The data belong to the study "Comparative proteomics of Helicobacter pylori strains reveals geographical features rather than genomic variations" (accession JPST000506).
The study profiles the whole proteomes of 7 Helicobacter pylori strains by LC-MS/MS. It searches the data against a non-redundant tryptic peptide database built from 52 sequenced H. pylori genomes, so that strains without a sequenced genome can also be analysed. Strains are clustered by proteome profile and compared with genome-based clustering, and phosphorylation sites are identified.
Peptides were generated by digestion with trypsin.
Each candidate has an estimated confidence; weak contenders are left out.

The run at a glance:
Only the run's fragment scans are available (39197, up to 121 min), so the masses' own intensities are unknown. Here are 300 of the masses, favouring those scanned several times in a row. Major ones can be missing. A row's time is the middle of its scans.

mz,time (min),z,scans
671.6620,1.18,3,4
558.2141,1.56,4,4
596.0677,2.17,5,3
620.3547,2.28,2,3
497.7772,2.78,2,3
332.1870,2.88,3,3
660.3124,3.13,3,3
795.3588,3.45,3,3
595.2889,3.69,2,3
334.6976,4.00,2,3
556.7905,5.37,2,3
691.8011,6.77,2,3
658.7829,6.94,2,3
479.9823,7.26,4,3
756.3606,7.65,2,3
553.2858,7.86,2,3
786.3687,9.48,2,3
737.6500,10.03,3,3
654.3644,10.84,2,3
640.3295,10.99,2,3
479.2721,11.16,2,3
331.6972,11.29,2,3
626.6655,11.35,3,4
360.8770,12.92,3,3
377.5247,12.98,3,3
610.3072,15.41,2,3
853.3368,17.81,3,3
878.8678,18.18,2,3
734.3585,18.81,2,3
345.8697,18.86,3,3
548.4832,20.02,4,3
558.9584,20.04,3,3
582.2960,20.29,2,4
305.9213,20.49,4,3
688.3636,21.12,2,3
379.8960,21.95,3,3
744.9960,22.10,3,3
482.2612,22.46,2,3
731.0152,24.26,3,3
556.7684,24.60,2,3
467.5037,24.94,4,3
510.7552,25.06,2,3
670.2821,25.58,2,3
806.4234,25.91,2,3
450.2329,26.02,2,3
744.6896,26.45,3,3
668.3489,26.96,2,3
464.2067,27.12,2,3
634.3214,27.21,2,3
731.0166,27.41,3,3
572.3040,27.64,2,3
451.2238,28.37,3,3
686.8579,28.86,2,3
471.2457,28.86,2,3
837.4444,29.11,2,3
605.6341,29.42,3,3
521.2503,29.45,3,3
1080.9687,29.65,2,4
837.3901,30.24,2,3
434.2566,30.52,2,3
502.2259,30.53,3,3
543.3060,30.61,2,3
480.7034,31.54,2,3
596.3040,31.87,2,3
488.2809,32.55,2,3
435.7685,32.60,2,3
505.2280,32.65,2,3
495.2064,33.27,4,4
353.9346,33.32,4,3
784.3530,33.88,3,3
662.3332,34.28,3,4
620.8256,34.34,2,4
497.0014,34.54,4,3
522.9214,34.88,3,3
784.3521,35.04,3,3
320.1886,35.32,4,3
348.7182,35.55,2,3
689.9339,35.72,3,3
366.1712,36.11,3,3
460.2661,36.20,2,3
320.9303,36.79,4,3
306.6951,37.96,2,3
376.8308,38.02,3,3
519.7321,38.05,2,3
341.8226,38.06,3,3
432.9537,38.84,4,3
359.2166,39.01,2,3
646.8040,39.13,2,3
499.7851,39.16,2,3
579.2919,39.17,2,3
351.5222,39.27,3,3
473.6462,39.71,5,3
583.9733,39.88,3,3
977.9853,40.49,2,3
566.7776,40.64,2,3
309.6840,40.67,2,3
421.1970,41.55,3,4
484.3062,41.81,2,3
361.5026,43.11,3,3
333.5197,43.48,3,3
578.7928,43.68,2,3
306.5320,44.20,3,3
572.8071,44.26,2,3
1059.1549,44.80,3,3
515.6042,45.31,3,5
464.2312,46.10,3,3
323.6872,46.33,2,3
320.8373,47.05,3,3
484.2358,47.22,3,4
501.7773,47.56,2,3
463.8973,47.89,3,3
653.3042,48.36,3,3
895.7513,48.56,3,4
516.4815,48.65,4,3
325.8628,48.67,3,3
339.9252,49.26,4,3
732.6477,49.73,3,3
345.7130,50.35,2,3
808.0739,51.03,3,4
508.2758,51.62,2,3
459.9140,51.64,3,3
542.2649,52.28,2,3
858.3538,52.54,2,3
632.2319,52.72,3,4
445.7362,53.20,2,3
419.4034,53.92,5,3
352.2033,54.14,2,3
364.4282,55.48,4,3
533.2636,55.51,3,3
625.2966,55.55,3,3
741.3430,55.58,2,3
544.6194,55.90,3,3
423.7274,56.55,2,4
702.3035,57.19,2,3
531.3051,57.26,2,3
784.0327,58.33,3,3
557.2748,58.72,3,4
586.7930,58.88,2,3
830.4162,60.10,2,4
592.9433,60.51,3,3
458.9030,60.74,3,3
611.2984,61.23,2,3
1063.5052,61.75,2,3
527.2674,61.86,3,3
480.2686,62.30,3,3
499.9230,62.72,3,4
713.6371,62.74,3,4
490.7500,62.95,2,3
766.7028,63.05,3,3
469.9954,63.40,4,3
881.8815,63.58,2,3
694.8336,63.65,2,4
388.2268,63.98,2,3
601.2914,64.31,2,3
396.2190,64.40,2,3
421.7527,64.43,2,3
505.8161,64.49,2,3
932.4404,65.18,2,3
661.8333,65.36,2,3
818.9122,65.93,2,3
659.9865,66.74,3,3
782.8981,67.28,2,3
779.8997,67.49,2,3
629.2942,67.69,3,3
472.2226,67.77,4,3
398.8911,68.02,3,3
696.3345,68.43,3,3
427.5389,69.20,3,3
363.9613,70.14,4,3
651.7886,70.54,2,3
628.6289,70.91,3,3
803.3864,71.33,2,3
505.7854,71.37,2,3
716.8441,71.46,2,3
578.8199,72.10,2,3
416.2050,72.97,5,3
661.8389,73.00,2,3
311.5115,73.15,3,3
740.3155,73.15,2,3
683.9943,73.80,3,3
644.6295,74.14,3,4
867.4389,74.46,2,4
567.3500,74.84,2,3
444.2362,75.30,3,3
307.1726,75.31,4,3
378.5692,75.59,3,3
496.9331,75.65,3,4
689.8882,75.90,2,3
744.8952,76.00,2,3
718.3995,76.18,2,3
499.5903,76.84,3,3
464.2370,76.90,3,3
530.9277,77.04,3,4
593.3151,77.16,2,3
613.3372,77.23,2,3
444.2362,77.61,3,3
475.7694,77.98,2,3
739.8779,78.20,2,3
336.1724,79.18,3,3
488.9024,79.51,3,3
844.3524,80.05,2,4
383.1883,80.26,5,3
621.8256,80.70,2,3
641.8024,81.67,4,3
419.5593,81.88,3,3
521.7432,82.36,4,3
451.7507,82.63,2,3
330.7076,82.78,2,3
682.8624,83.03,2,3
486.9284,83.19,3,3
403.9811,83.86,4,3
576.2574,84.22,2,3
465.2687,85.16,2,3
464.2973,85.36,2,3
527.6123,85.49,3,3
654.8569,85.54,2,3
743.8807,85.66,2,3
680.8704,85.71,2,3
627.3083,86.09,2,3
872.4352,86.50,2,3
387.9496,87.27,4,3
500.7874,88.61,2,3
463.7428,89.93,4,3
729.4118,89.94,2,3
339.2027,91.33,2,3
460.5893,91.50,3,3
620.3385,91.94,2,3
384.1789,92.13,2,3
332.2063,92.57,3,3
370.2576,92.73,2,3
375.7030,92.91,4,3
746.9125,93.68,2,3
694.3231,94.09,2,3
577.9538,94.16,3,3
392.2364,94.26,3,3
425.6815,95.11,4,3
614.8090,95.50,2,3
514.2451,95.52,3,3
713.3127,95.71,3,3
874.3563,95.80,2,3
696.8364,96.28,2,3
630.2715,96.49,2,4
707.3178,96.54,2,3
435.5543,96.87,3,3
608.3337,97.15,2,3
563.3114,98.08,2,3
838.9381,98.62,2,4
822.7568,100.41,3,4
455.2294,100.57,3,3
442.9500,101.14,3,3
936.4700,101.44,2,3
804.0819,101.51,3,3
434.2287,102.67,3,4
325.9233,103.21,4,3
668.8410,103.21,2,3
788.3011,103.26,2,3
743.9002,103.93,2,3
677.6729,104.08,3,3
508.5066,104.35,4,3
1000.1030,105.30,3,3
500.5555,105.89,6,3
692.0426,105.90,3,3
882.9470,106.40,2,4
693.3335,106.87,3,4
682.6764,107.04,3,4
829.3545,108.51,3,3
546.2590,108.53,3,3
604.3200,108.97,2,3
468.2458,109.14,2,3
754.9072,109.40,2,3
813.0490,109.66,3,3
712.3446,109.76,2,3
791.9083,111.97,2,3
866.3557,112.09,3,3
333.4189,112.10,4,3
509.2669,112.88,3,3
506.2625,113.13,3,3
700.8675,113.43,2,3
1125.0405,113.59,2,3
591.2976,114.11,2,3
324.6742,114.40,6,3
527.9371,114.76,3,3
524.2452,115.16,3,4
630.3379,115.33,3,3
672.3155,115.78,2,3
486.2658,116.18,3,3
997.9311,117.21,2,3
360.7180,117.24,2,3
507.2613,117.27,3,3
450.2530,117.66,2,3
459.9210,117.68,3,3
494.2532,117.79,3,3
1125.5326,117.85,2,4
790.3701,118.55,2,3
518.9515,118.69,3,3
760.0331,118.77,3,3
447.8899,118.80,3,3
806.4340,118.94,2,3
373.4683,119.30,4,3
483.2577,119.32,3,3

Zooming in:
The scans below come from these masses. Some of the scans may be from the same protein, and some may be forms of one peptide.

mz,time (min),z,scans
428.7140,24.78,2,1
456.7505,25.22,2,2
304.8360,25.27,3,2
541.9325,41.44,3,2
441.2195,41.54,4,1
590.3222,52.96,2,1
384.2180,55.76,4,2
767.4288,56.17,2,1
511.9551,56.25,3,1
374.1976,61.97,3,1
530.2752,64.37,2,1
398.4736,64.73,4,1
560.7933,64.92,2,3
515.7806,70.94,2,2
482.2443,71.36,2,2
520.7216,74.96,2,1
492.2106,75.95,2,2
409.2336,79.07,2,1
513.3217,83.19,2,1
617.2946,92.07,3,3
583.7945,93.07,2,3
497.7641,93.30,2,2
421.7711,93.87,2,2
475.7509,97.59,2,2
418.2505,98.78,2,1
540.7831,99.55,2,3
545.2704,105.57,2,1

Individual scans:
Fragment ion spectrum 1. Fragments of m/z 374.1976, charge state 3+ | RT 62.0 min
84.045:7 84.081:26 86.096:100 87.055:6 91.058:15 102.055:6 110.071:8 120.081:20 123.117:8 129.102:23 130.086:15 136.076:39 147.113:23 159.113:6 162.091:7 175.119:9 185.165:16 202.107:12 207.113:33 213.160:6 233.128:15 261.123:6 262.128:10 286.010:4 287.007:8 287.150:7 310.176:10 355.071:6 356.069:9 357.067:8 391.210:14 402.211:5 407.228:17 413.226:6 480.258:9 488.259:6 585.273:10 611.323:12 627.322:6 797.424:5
Fragment annotation: 147.113 y1 +K, 310.176 y2 +Y, 407.228 y3 +P, 391.210 b3 +SFR, 488.259 b4 +P, 129.102 y1-H2O, 130.086 y1-NH3, 207.113 a2, 480.258 internal RPPE, 84.045 immonium E-H2O, 84.081 immonium K-NH3, 102.055 immonium E, 120.081 immonium F, 136.076 immonium Y
Top hit: SFRPPEPYK
Chance of being right: 99%

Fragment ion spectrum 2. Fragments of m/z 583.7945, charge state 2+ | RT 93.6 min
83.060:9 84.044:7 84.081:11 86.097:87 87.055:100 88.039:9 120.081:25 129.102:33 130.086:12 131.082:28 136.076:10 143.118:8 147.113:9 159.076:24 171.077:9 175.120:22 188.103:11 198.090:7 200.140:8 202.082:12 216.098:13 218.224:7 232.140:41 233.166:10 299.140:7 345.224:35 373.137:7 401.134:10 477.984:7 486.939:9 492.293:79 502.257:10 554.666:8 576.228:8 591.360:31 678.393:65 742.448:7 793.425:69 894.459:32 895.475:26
Fragment annotation: 175.120 y1 +R, 232.140 y2 +G, 345.224 y3 +I, 492.293 y4 +F, 591.360 y5 +V, 678.393 y6 +S, 793.425 y7 +D, 159.076 b2 +AS, 576.228 b6, 131.082 a2, 188.103 internal NT-CO, 202.082 internal SN, 216.098 internal NT, 86.097 immonium L/I, 87.055 immonium N, 88.039 immonium D, 120.081 immonium F
Top hit: ASNTDSVFIGR
Chance of being right: 99%

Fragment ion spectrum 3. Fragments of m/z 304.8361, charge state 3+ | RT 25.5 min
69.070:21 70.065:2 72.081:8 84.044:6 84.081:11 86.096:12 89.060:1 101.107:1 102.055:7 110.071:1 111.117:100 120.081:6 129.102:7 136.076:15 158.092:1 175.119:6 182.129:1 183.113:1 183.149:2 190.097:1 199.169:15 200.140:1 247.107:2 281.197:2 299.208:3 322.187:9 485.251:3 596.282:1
Fragment annotation: 175.119 y1 +R, 322.187 y2 +F, 485.251 y3 +Y, 200.140 b2 +KA, 299.208 b3 +V, 158.092 y1-NH3, 596.282 y4-H2O, 182.129 b2-H2O, 183.113 b2-NH3, 281.197 b3-H2O, 101.107 a1, 72.081 immonium V, 84.044 immonium E-H2O, 84.081 immonium K-NH3, 102.055 immonium E, 120.081 immonium F, 136.076 immonium Y
Top hit: KAVEYFR
Chance of being right: 99%

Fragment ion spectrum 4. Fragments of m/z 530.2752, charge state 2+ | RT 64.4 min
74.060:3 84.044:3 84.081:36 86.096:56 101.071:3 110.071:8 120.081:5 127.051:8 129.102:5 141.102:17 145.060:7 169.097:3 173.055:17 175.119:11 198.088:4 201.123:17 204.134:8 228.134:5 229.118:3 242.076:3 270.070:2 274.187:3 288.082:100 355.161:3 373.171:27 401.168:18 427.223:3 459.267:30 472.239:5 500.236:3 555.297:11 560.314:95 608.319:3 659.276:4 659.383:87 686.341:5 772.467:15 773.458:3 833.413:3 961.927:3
Fragment annotation: 175.119 y1 +R, 274.187 y2 +V, 459.267 y4 +GQ, 560.314 y5 +T, 659.383 y6 +V, 772.467 y7 +I, 173.055 b2 +N[Deamidated]G, 288.082 b3 +D, 401.168 b4 +I, 500.236 b5 +V, 270.070 b3-H2O, 145.060 a2, 373.171 a4, 472.239 a5, 201.123 internal VT, 228.134 internal QV, 229.118 internal DI, 74.060 immonium T, 84.044 immonium Q-NH3, 86.096 immonium L/I, 101.071 immonium Q
Top hit: N[Deamidated]GDIVTGQVR
Chance of being right: 98%

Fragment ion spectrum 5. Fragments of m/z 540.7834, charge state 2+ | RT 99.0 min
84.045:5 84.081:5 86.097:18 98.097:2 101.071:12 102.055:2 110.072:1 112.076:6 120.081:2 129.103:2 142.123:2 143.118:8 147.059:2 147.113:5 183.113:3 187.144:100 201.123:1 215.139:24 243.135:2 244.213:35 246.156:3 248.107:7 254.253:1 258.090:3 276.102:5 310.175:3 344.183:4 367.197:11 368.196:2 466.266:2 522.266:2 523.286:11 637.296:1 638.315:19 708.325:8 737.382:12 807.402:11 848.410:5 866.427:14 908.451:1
Fragment annotation: 147.113 y1 +K, 310.175 y2 +Y, 367.197 y3 +G, 466.266 y4 +V, 523.286 y5 +G, 638.315 y6 +N[Deamidated], 737.382 y7 +V, 866.427 y8 +E, 215.139 b2 +TL, 344.183 b3 +E, 129.103 y1-H2O, 848.410 y8-H2O, 187.144 a2, 243.135 internal LE, 84.045 immonium E-H2O, 84.081 immonium K-NH3, 86.097 immonium L/I, 102.055 immonium E
Top hit: TLEVN[Deamidated]GVGYK
Chance of being right: 99%

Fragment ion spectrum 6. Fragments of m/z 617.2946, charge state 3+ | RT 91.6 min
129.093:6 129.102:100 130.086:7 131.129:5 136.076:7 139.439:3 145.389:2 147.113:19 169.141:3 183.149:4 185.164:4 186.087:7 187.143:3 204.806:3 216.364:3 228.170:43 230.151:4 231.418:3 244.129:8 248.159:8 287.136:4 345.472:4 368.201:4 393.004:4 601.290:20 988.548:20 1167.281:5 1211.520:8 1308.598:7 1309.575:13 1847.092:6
Fragment annotation: no ion series assigned
Top hit: none found

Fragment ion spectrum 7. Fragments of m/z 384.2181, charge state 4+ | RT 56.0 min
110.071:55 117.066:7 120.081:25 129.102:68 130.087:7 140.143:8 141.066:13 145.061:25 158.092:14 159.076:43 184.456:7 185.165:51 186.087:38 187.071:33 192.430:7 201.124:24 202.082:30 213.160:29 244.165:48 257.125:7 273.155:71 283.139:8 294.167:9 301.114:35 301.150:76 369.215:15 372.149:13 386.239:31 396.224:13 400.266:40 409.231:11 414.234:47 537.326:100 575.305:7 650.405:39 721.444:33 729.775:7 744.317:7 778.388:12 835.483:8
Fragment annotation: 244.165 y2 +PK, 400.266 y3 +R, 537.326 y4 +H, 650.405 y5 +L, 721.444 y6 +A, 835.483 y7 +N, 213.160 b2 +VL, 414.234 b5 +SGG, 129.102 y1-H2O, 130.087 y1-NH3, 396.224 b5-H2O, 185.165 a2, 386.239 a5, 117.066 internal SG-CO, 145.061 internal SG, 158.092 internal AN-CO, 159.076 internal DA-CO, 186.087 internal AN, 187.071 internal DA, 201.124 internal LS, 202.082 internal SGG, 257.125 internal ANA, 294.167 internal HR, 301.114 internal DAN, 301.150 internal SGGV, 372.149 internal DANA, 110.071 immonium H
Top hit: VLSGGVDANALHRPK
Chance of being right: 99%

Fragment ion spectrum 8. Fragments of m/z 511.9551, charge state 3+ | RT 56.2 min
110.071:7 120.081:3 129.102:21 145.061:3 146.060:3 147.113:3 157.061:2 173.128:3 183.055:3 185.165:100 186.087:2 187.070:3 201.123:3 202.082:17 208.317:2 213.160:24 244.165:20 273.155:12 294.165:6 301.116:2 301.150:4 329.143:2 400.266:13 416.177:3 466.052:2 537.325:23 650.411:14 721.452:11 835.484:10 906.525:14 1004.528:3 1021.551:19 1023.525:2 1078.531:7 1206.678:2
Same neutral mass as scan 7, in a different charge state and at about the same time. The peaks in common include scan 7's b2, y2, y3, y4, y5, y6 and y7.
Fragment annotation: 147.113 y1 +K, 244.165 y2 +P, 400.266 y3 +R, 537.325 y4 +H, 650.411 y5 +L, 721.452 y6 +A, 835.484 y7 +N, 906.525 y8 +A, 1021.551 y9 +D, 213.160 b2 +VL, 129.102 y1-H2O, 1004.528 y9-NH3, 185.165 a2, 145.061 internal SG, 173.128 internal LS-CO, 186.087 internal AN, 187.070 internal DA, 201.123 internal LS, 202.082 internal SGG, 294.165 internal HR, 301.116 internal DAN, 301.150 internal SGGV, 329.143 internal GGVD, 110.071 immonium H
Top hit: VLSGGVDANALHRPK
Chance of being right: 99%

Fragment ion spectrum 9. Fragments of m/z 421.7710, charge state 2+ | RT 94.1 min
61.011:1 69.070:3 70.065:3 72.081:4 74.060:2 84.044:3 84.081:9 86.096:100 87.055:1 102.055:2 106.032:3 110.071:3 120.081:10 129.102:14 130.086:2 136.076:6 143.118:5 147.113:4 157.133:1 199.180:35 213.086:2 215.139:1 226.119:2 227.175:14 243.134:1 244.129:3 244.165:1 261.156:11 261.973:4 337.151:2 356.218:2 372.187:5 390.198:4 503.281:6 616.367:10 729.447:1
Fragment annotation: 147.113 y1 +K, 261.156 y2 +N, 390.198 y3 +E, 503.281 y4 +L, 616.367 y5 +I, 729.447 y6 +I, 227.175 b2 +II, 129.102 y1-H2O, 130.086 y1-NH3, 244.129 y2-NH3, 372.187 y3-H2O, 199.180 a2, 215.139 internal LE-CO, 243.134 internal LE, 356.218 internal ILE, 84.044 immonium E-H2O, 84.081 immonium K-NH3, 86.096 immonium L/I, 87.055 immonium N, 102.055 immonium E
Top hit: IIILENK
Chance of being right: 99%

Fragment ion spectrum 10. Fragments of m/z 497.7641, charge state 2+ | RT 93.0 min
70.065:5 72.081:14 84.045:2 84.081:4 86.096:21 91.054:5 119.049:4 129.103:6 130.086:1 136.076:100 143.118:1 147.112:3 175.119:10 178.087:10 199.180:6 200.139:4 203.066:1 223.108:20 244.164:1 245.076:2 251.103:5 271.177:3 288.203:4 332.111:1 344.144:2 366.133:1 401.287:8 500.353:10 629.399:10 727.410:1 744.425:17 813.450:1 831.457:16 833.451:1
Fragment annotation: 175.119 y1 +R, 288.203 y2 +I, 401.287 y3 +I, 500.353 y4 +V, 629.399 y5 +E, 744.425 y6 +D, 831.457 y7 +S, 251.103 b2 +YS, 366.133 b3 +D, 271.177 y2-NH3, 813.450 y7-H2O, 223.108 a2, 203.066 internal SD, 245.076 internal DE, 332.111 internal SDE, 344.144 internal DEV, 72.081 immonium V, 84.045 immonium E-H2O, 86.096 immonium L/I, 136.076 immonium Y
Top hit: YSDEVIIR
Chance of being right: 99%

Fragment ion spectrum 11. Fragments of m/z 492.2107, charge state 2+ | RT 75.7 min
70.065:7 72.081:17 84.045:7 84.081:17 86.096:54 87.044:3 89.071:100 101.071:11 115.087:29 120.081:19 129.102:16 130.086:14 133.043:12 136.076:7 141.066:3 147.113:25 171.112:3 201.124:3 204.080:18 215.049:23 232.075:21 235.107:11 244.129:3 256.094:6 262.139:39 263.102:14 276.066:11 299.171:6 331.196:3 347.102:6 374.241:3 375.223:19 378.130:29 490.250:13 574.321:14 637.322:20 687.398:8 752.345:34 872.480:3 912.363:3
Fragment annotation: 147.113 y1 +K, 262.139 y2 +D, 375.223 y3 +I, 490.250 y4 +D, 637.322 y5 +F, 752.345 y6 +D, 232.075 b2 +AC[Carbamidomethyl], 347.102 b3 +D, 129.102 y1-H2O, 130.086 y1-NH3, 244.129 y2-H2O, 204.080 a2, 235.107 internal DF-CO, 263.102 internal DF, 276.066 internal C[Carbamidomethyl]D, 378.130 internal DFD, 84.081 immonium K-NH3, 86.096 immonium L/I, 120.081 immonium F, 133.043 immonium C(cam)
Top hit: AC[Carbamidomethyl]DFDIDK
Chance of being right: 99%

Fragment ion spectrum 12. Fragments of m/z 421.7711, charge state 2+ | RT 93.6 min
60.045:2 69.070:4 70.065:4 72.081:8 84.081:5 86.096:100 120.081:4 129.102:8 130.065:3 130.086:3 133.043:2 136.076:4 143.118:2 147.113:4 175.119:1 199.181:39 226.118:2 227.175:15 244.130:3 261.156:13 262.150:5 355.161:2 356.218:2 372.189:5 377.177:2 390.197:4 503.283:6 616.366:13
Same precursor as scan 9. Shared peaks include scan 9's b2, y1, y2, y3, y4 and y5.
Fragment annotation: 147.113 y1 +K, 261.156 y2 +N, 390.197 y3 +E, 503.283 y4 +L, 616.366 y5 +I, 227.175 b2 +II, 129.102 y1-H2O, 130.086 y1-NH3, 244.130 y2-NH3, 372.189 y3-H2O, 199.181 a2, 356.218 internal ILE, 84.081 immonium K-NH3, 86.096 immonium L/I
Top hit: IIILENK
Chance of being right: 99%

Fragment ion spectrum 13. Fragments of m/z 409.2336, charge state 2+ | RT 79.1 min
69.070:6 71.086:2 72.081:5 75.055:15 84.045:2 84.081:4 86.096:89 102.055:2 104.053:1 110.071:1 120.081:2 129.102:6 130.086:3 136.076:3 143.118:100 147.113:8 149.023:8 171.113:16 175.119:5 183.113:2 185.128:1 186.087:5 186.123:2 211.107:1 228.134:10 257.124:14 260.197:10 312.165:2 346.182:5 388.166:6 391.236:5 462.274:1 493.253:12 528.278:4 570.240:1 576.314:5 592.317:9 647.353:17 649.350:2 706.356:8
Fragment annotation: 147.113 y1 +K, 260.197 y2 +L, 391.236 y3 +M, 462.274 y4 +A, 576.314 y5 +N, 647.353 y6 +A, 171.113 b2 +GI, 129.102 y1-H2O, 130.086 y1-NH3, 143.118 a2, 185.128 internal IA, 186.087 internal AN, 257.124 internal ANA, 388.166 internal ANAM, 84.081 immonium K-NH3, 86.096 immonium L/I, 104.053 immonium M
Top hit: GIANAMLK
Chance of being right: 99%

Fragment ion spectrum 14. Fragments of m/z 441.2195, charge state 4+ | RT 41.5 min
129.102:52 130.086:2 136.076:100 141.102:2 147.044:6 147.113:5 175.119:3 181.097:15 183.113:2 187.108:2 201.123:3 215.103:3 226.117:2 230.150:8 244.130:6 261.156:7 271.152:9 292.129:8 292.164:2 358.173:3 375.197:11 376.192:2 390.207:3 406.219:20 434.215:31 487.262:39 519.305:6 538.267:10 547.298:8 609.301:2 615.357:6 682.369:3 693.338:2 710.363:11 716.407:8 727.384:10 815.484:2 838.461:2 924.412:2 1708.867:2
Fragment annotation: 147.113 y1 +K, 261.156 y2 +N, 375.197 y3 +N, 538.267 y4 +Y, 609.301 y5 +A, 924.412 y8 +GEE, 271.152 b2 +RN, 434.215 b3 +Y, 547.298 b4 +I, 710.363 b5 +Y, 838.461 b6 +K, 129.102 y1-H2O, 130.086 y1-NH3, 244.130 y2-NH3, 358.173 y3-NH3, 693.338 b5-NH3, 406.219 a3, 519.305 a4, 682.369 a5, 292.164 internal YK, 136.076 immonium Y
Top hit: RNYIYKGEEAYNNK
Chance of being right: 99%

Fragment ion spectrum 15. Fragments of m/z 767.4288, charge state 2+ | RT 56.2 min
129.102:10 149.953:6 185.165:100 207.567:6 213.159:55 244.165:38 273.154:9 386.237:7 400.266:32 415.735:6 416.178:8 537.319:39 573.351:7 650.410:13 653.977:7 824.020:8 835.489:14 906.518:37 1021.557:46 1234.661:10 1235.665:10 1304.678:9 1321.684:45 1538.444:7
The same neutral mass as scan 7, at another charge and at about the same time. The peaks in common include that scan's b2, y2, y3, y4, y5 and y7.
Fragment annotation: 244.165 y2 +PK, 400.266 y3 +R, 537.319 y4 +H, 650.410 y5 +L, 835.489 y7 +NA, 906.518 y8 +A, 1021.557 y9 +D, 1234.661 y12 +GGV, 1321.684 y13 +S, 213.159 b2 +VL, 129.102 y1-H2O, 1304.678 y13-NH3, 185.165 a2, 1235.665 y12 M+1
Top hit: VLSGGVDANALHRPK
Chance of being right: 99%

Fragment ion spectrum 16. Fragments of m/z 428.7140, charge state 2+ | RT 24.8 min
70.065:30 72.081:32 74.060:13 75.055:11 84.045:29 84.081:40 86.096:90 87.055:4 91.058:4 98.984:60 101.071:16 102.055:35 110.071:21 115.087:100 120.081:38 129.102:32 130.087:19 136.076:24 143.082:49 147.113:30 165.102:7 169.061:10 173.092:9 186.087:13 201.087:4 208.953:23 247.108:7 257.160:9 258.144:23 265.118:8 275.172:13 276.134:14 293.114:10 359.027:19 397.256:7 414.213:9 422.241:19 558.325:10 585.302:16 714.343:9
Fragment annotation: 147.113 y1 +K, 275.172 y2 +Q, 422.241 y3 +F, 585.302 y4 +Y, 714.343 y5 +E, 143.082 b2 +AA, 129.102 y1-H2O, 130.087 y1-NH3, 257.160 y2-H2O, 258.144 y2-NH3, 115.087 a2, 84.045 immonium E-H2O, 84.081 immonium K-NH3, 101.071 immonium Q, 102.055 immonium E, 120.081 immonium F, 136.076 immonium Y
Top hit: AAEYFQK
Chance of being right: 99%

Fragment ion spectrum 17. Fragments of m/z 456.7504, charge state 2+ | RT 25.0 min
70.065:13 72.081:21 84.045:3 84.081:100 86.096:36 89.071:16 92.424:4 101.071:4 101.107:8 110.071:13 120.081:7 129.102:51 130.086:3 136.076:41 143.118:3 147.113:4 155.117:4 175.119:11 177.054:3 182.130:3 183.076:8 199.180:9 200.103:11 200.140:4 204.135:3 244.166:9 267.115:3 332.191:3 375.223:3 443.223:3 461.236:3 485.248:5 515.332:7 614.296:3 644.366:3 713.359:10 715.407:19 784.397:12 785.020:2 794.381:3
The same neutral mass as scan 3, at another charge. Shared peaks include that scan's b2, y1 and y3.
Fragment annotation: 175.119 y1 +R, 485.248 y3 +YF, 614.296 y4 +E, 713.359 y5 +V, 784.397 y6 +A, 200.140 b2 +KA, 182.130 b2-H2O, 101.107 a1, 72.081 immonium V, 84.045 immonium E-H2O, 84.081 immonium K-NH3, 120.081 immonium F, 136.076 immonium Y
Top hit: KAVEYFR
Chance of being right: 98%

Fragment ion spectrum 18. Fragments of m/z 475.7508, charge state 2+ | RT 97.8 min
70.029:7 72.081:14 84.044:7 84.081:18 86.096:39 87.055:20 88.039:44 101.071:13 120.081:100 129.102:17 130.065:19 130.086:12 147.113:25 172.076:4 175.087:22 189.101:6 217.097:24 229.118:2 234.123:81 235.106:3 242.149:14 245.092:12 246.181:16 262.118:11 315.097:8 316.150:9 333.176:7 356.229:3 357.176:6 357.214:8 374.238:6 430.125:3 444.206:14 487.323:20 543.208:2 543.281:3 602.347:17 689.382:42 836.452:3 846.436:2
Fragment annotation: 147.113 y1 +K, 246.181 y2 +V, 374.238 y3 +Q, 487.323 y4 +L, 602.347 y5 +D, 689.382 y6 +S, 836.452 y7 +F, 262.118 b2 +NF, 129.102 y1-H2O, 130.086 y1-NH3, 356.229 y3-H2O, 357.214 y3-NH3, 245.092 b2-NH3, 87.055 a1, 234.123 a2, 217.097 internal FS-H2O, 229.118 internal DL, 235.106 internal FS, 242.149 internal LQ, 316.150 internal SDL, 357.176 internal DLQ, 444.206 internal SDLQ, 72.081 immonium V, 84.044 immonium Q-NH3, 84.081 immonium K-NH3, 86.096 immonium L/I, 88.039 immonium D, 101.071 immonium Q, 120.081 immonium F
Top hit: NFSDLQVK
Chance of being right: 99%

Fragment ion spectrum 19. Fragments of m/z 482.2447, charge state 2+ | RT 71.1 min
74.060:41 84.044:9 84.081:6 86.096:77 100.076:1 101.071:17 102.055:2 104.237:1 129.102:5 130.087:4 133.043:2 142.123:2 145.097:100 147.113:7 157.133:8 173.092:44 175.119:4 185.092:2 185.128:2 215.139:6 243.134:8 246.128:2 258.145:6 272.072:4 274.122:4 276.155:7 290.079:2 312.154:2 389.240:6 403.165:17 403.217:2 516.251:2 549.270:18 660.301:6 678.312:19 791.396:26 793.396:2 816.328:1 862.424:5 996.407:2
Fragment annotation: 147.113 y1 +K, 276.155 y2 +E, 389.240 y3 +L, 549.270 y4 +C[Carbamidomethyl], 678.312 y5 +E, 791.396 y6 +L, 173.092 b2 +TA, 129.102 y1-H2O, 130.087 y1-NH3, 258.145 y2-H2O, 660.301 y5-H2O, 74.060 a1, 145.097 a2, 157.133 internal AL-CO, 185.128 internal AL, 215.139 internal LE-CO, 243.134 internal LE, 246.128 internal C[Carbamidomethyl]L-CO, 272.072 internal EC[Carbamidomethyl]-H2O, 274.122 internal C[Carbamidomethyl]L, 290.079 internal EC[Carbamidomethyl], 403.165 internal LEC[Carbamidomethyl], 516.251 internal LEC[Carbamidomethyl]L, 84.044 immonium E-H2O, 84.081 immonium K-NH3, 86.096 immonium L/I, 102.055 immonium E, 133.043 immonium C(cam)
Top hit: TALEC[Carbamidomethyl]LEK
Chance of being right: 99%

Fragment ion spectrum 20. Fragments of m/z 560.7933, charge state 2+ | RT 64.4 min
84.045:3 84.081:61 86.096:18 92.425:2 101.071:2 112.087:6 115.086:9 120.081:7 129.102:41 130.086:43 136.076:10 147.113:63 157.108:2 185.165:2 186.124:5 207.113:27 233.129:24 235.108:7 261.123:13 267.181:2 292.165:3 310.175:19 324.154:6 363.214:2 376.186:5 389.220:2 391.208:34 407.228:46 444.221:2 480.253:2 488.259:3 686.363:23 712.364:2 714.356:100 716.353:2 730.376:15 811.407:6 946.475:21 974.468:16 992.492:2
Same neutral mass as scan 1, at another charge, but 2 min later. The peaks in common include that scan's b3, b4, y1, y2 and y3.
Fragment annotation: 147.113 y1 +K, 310.175 y2 +Y, 407.228 y3 +P, 730.376 y6 +PPE, 235.108 b2 +SF, 391.208 b3 +R, 488.259 b4 +P, 714.356 b6 +PE, 811.407 b7 +P, 974.468 b8 +Y, 129.102 y1-H2O, 130.086 y1-NH3, 292.165 y2-H2O, 389.220 y3-H2O, 712.364 y6-H2O, 207.113 a2, 363.214 a3, 686.363 a6, 946.475 a8, 233.129 internal PY-CO, 261.123 internal PY, 324.154 internal PPE, 480.253 internal RPPE, 84.045 immonium E-H2O, 84.081 immonium K-NH3, 112.087 immonium R-NH3, 120.081 immonium F, 136.076 immonium Y
Top hit: SFRPPEPYK
Chance of being right: 99%

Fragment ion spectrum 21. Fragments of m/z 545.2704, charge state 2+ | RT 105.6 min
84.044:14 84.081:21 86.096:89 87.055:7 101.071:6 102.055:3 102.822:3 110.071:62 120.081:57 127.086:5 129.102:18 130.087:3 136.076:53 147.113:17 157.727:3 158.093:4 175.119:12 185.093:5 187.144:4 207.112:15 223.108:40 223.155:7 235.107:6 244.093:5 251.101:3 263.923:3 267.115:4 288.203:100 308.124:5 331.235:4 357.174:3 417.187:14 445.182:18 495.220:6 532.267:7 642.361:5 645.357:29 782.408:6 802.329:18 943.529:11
Fragment annotation: 175.119 y1 +R, 288.203 y2 +L, 532.267 y4 +ED, 645.357 y5 +I, 782.408 y6 +H, 308.124 b3 +SGY, 445.182 b4 +H, 802.329 b7 +IED, 158.093 y1-NH3, 417.187 a4, 495.220 internal HIED, 84.044 immonium E-H2O, 86.096 immonium L/I, 102.055 immonium E, 110.071 immonium H, 136.076 immonium Y
Top hit: SGYHIEDLR
Chance of being right: 98%

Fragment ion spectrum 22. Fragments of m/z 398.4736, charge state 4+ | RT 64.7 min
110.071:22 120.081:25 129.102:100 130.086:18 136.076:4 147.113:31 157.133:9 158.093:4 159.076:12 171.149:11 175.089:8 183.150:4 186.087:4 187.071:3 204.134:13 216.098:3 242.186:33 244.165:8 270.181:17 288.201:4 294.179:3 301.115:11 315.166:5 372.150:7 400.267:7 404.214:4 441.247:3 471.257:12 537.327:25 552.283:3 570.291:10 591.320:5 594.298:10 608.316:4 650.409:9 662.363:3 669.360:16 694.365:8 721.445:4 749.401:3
Compared with scan 8, the neutral mass is about 57.02 Da heavier. Shared peaks include scan 8's y1, y2, y3, y4, y5 and y6. Shifted by that mass: that scan's b2 to 270.181.
Fragment annotation: 147.113 y1 +K, 244.165 y2 +P, 400.267 y3 +R, 537.327 y4 +H, 650.409 y5 +L, 721.445 y6 +A, 270.181 b2 +[Carbamidomethyl]-VL, 471.257 b5 +SGG, 130.086 y1-NH3, 129.102 a1, 242.186 a2, 158.093 internal AN-CO, 159.076 internal DA-CO, 186.087 internal AN, 187.071 internal DA, 301.115 internal DAN, 315.166 internal LSGG, 372.150 internal DANA, 110.071 immonium H
Top hit: [Carbamidomethyl]-VLSGGVDANALHRPK
Chance of being right: 75%
Lower-ranked matches: anything else (25%)

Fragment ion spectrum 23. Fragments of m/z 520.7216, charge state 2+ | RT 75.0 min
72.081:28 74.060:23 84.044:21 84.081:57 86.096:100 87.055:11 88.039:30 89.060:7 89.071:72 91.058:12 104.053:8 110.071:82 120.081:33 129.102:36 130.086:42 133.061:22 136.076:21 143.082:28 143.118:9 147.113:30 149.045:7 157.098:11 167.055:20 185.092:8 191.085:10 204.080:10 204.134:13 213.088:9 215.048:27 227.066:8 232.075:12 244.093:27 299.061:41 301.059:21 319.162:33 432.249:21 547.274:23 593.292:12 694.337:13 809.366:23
Relative to scan 11, this peptide measures about 57.02 Da heavier. Recurring here: that scan's b2 and y1. Shifted by that mass: scan 11's y2 to 319.162, y3 to 432.249, y4 to 547.274, y5 to 694.337, y6 to 809.366.
Fragment annotation: 147.113 y1 +K, 319.162 y2 +D[Carbamidomethyl], 432.249 y3 +I, 547.274 y4 +D, 694.337 y5 +F, 809.366 y6 +D, 232.075 b2 +AC[Carbamidomethyl], 129.102 y1-H2O, 130.086 y1-NH3, 204.080 a2, 84.081 immonium K-NH3, 86.096 immonium L/I, 88.039 immonium D, 120.081 immonium F
Top hit: AC[Carbamidomethyl]DFDID[Carbamidomethyl]K
Chance of being right: 75%
Lower-ranked matches: anything else (25%)

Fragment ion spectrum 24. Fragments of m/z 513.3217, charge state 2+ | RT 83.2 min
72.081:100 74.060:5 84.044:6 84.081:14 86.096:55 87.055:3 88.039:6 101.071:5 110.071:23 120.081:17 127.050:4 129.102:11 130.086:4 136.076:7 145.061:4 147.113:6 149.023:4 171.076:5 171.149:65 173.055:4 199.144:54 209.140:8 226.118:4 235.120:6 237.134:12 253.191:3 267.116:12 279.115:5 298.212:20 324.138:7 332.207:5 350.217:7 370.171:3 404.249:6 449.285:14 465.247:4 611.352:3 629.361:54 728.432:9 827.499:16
Fragment annotation: 147.113 y1 +K, 404.249 y4 +GSL, 629.361 y6 +PQ, 728.432 y7 +V, 827.499 y8 +V, 199.144 b2 +VV, 298.212 b3 +V, 129.102 y1-H2O, 130.086 y1-NH3, 611.352 y6-H2O, 171.149 a2, 127.050 internal GS-H2O, 145.061 internal GS, 226.118 internal PQ, 370.171 internal PQGS, 72.081 immonium V, 84.044 immonium Q-NH3, 84.081 immonium K-NH3, 86.096 immonium L/I, 101.071 immonium Q
Top hit: VVVVPQGSLK
Chance of being right: 99%

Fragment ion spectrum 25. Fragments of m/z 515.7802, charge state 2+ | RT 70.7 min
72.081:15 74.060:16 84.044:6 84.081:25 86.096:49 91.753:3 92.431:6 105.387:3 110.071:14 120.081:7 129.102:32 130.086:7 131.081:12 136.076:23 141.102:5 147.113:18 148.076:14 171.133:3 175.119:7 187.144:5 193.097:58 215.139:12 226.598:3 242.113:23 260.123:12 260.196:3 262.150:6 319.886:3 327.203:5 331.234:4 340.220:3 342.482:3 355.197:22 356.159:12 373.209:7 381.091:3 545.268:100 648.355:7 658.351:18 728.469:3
Fragment annotation: 175.119 y1 +R, 262.150 y2 +S, 545.268 y5 +PGE, 658.351 y6 +I, 260.123 b3 +SAT, 373.209 b4 +L, 242.113 b3-H2O, 355.197 b4-H2O, 131.081 a2, 187.144 internal TL-CO, 215.139 internal TL, 74.060 immonium T, 84.044 immonium E-H2O, 86.096 immonium L/I
Top hit: SATLIPGESR
Chance of being right: 98%

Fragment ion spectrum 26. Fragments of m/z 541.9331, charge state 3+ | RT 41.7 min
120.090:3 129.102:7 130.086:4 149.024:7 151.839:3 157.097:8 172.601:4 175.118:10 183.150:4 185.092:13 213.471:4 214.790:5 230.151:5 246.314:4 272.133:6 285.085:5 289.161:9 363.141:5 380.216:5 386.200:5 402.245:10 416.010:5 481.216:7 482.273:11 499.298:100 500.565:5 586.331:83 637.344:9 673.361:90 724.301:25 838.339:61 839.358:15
Fragment annotation: 175.118 y1 +R, 289.161 y2 +N, 402.245 y3 +L, 499.298 y4 +P, 586.331 y5 +S, 673.361 y6 +S, 481.216 b4, 724.301 b6 +QD, 838.339 b7 +N, 272.133 y2-NH3, 482.273 y4-NH3, 157.097 internal SP-CO, 185.092 internal SP
Top hit: [Carbamidomethyl]-ATNHQDNLSSPLNR
Chance of being right: 60%
Lower-ranked matches: ATNH[Carbamidomethyl]QDNLSSPLNR (10%); anything else (30%)
Positional isomers that this scan does not fully resolve.

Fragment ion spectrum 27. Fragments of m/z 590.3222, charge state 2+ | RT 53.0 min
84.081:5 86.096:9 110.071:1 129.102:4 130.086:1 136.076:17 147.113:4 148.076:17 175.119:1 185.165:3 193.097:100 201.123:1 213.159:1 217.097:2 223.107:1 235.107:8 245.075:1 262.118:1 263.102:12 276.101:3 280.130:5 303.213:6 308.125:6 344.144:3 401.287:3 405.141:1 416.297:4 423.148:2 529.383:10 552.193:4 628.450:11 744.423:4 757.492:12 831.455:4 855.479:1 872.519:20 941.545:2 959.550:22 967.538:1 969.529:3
Fragment annotation: 147.113 y1 +K, 303.213 y2 +R, 416.297 y3 +I, 529.383 y4 +I, 628.450 y5 +V, 757.492 y6 +E, 872.519 y7 +D, 959.550 y8 +S, 308.125 b2 +[Carbamidomethyl]-YS, 423.148 b3 +D, 552.193 b4 +E, 129.102 y1-H2O, 130.086 y1-NH3, 941.545 y8-H2O, 405.141 b3-H2O, 193.097 a1, 280.130 a2, 185.165 internal VI-CO, 213.159 internal VI, 245.075 internal DE, 344.144 internal DEV, 84.081 immonium K-NH3, 86.096 immonium L/I, 136.076 immonium Y
Top hit: [Carbamidomethyl]-YSDEVIIRK
Chance of being right: 80%
Lower-ranked matches: anything else (20%)

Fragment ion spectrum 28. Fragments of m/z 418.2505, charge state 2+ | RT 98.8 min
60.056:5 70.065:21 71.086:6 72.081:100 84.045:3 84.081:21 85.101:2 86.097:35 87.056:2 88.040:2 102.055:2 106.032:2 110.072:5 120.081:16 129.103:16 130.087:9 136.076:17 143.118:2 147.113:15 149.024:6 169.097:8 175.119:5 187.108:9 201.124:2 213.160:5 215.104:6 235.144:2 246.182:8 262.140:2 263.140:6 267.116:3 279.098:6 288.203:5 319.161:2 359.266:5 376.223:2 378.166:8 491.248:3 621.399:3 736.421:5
Fragment annotation: 147.113 y1 +K, 246.182 y2 +V, 359.266 y3 +I, 621.399 y5 +YV, 736.421 y6 +D, 215.104 b2 +VD, 378.166 b3 +Y, 129.103 y1-H2O, 130.087 y1-NH3, 187.108 a2, 213.160 internal VI, 235.144 internal YV-CO, 263.140 internal YV, 279.098 internal DY, 376.223 internal YVI, 491.248 internal DYVI, 72.081 immonium V, 84.081 immonium K-NH3, 86.097 immonium L/I, 88.040 immonium D, 136.076 immonium Y
Top hit: VDYVIVK
Chance of being right: 99%

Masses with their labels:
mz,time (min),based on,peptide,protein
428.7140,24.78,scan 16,AAEYFQK,beta-lactamase (A0A3N5D2H5)
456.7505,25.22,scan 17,KAVEYFR,beta-lactamase (A0A3N5D2H5)
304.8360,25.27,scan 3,KAVEYFR,beta-lactamase (A0A3N5D2H5)
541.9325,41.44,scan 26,[Carbamidomethyl]-ATNHQDNLSSPLNR (uncertain),"Lipoprotein (A0A7K1NZE9), if the peptide is right"
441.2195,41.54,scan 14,RNYIYKGEEAYNNK,beta-lactamase (A0A3N5D2H5)
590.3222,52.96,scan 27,[Carbamidomethyl]-YSDEVIIRK (uncertain),"rplF, if the peptide is right"
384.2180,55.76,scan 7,VLSGGVDANALHRPK,rho
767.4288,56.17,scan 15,VLSGGVDANALHRPK,rho
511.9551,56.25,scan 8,VLSGGVDANALHRPK,rho
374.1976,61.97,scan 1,SFRPPEPYK,rplF
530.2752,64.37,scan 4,N[Deamidated]GDIVTGQVR,rho
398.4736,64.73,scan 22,[Carbamidomethyl]-VLSGGVDANALHRPK (uncertain),"rho, if the peptide is right"
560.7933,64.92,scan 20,SFRPPEPYK,rplF
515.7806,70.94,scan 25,SATLIPGESR,mltG
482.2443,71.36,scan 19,TALEC[Carbamidomethyl]LEK,a variant or close relative of asd
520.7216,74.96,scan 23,AC[Carbamidomethyl]DFDID[Carbamidomethyl]K (uncertain),"beta-lactamase (A0A3N5D2H5), if the peptide is right"
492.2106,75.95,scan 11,AC[Carbamidomethyl]DFDIDK,beta-lactamase (A0A3N5D2H5)
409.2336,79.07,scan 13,GIANAMLK,a variant or close relative of ribH
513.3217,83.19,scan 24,VVVVPQGSLK,mltG
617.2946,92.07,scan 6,unknown,-
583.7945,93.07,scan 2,ASNTDSVFIGR,a variant or close relative of asd
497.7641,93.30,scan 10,YSDEVIIR,rplF
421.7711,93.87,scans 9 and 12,IIILENK,a variant or close relative of Helix-turn-helix domain-containing protein (A0A2T6VHI6)
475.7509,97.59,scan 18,NFSDLQVK,ccoP
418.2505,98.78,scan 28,VDYVIVK,guaC
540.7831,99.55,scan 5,TLEVN[Deamidated]GVGYK,rplF
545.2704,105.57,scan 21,SGYHIEDLR,rho

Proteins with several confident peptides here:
- Scans 1, 5, 10 and 20: 3 peptides of Large ribosomal subunit protein uL6 (rplF, P56034). These scans cover residues 86-95, 149-157 and 163-170 of its 178 residues. Scan 27 may belong here too.
- Scans 2 and 19: 2 peptides of Aspartate-semialdehyde dehydrogenase (asd, Q9ZK28) or of its close relatives.
- Scans 3, 11, 14, 16 and 17: 4 peptides of beta-lactamase (EGW01_02470, A0A3N5D2H5). These scans cover residues 31-44, 85-91, 120-126 and 239-246 of its 256 residues. Scan 23 may belong here too.
- Scans 4, 7, 8, 15 and 21: 3 peptides of Transcription termination factor Rho (rho, P56466). These scans cover residues 21-29, 115-124 and 303-317 of its 438 residues. Scan 22 may belong here too.
- Scans 24 and 25: 2 peptides of Endolytic murein transglycosylase (mltG, A0ABD7CCF3). These scans cover residues 43-52 and 109-118 of its 331 residues.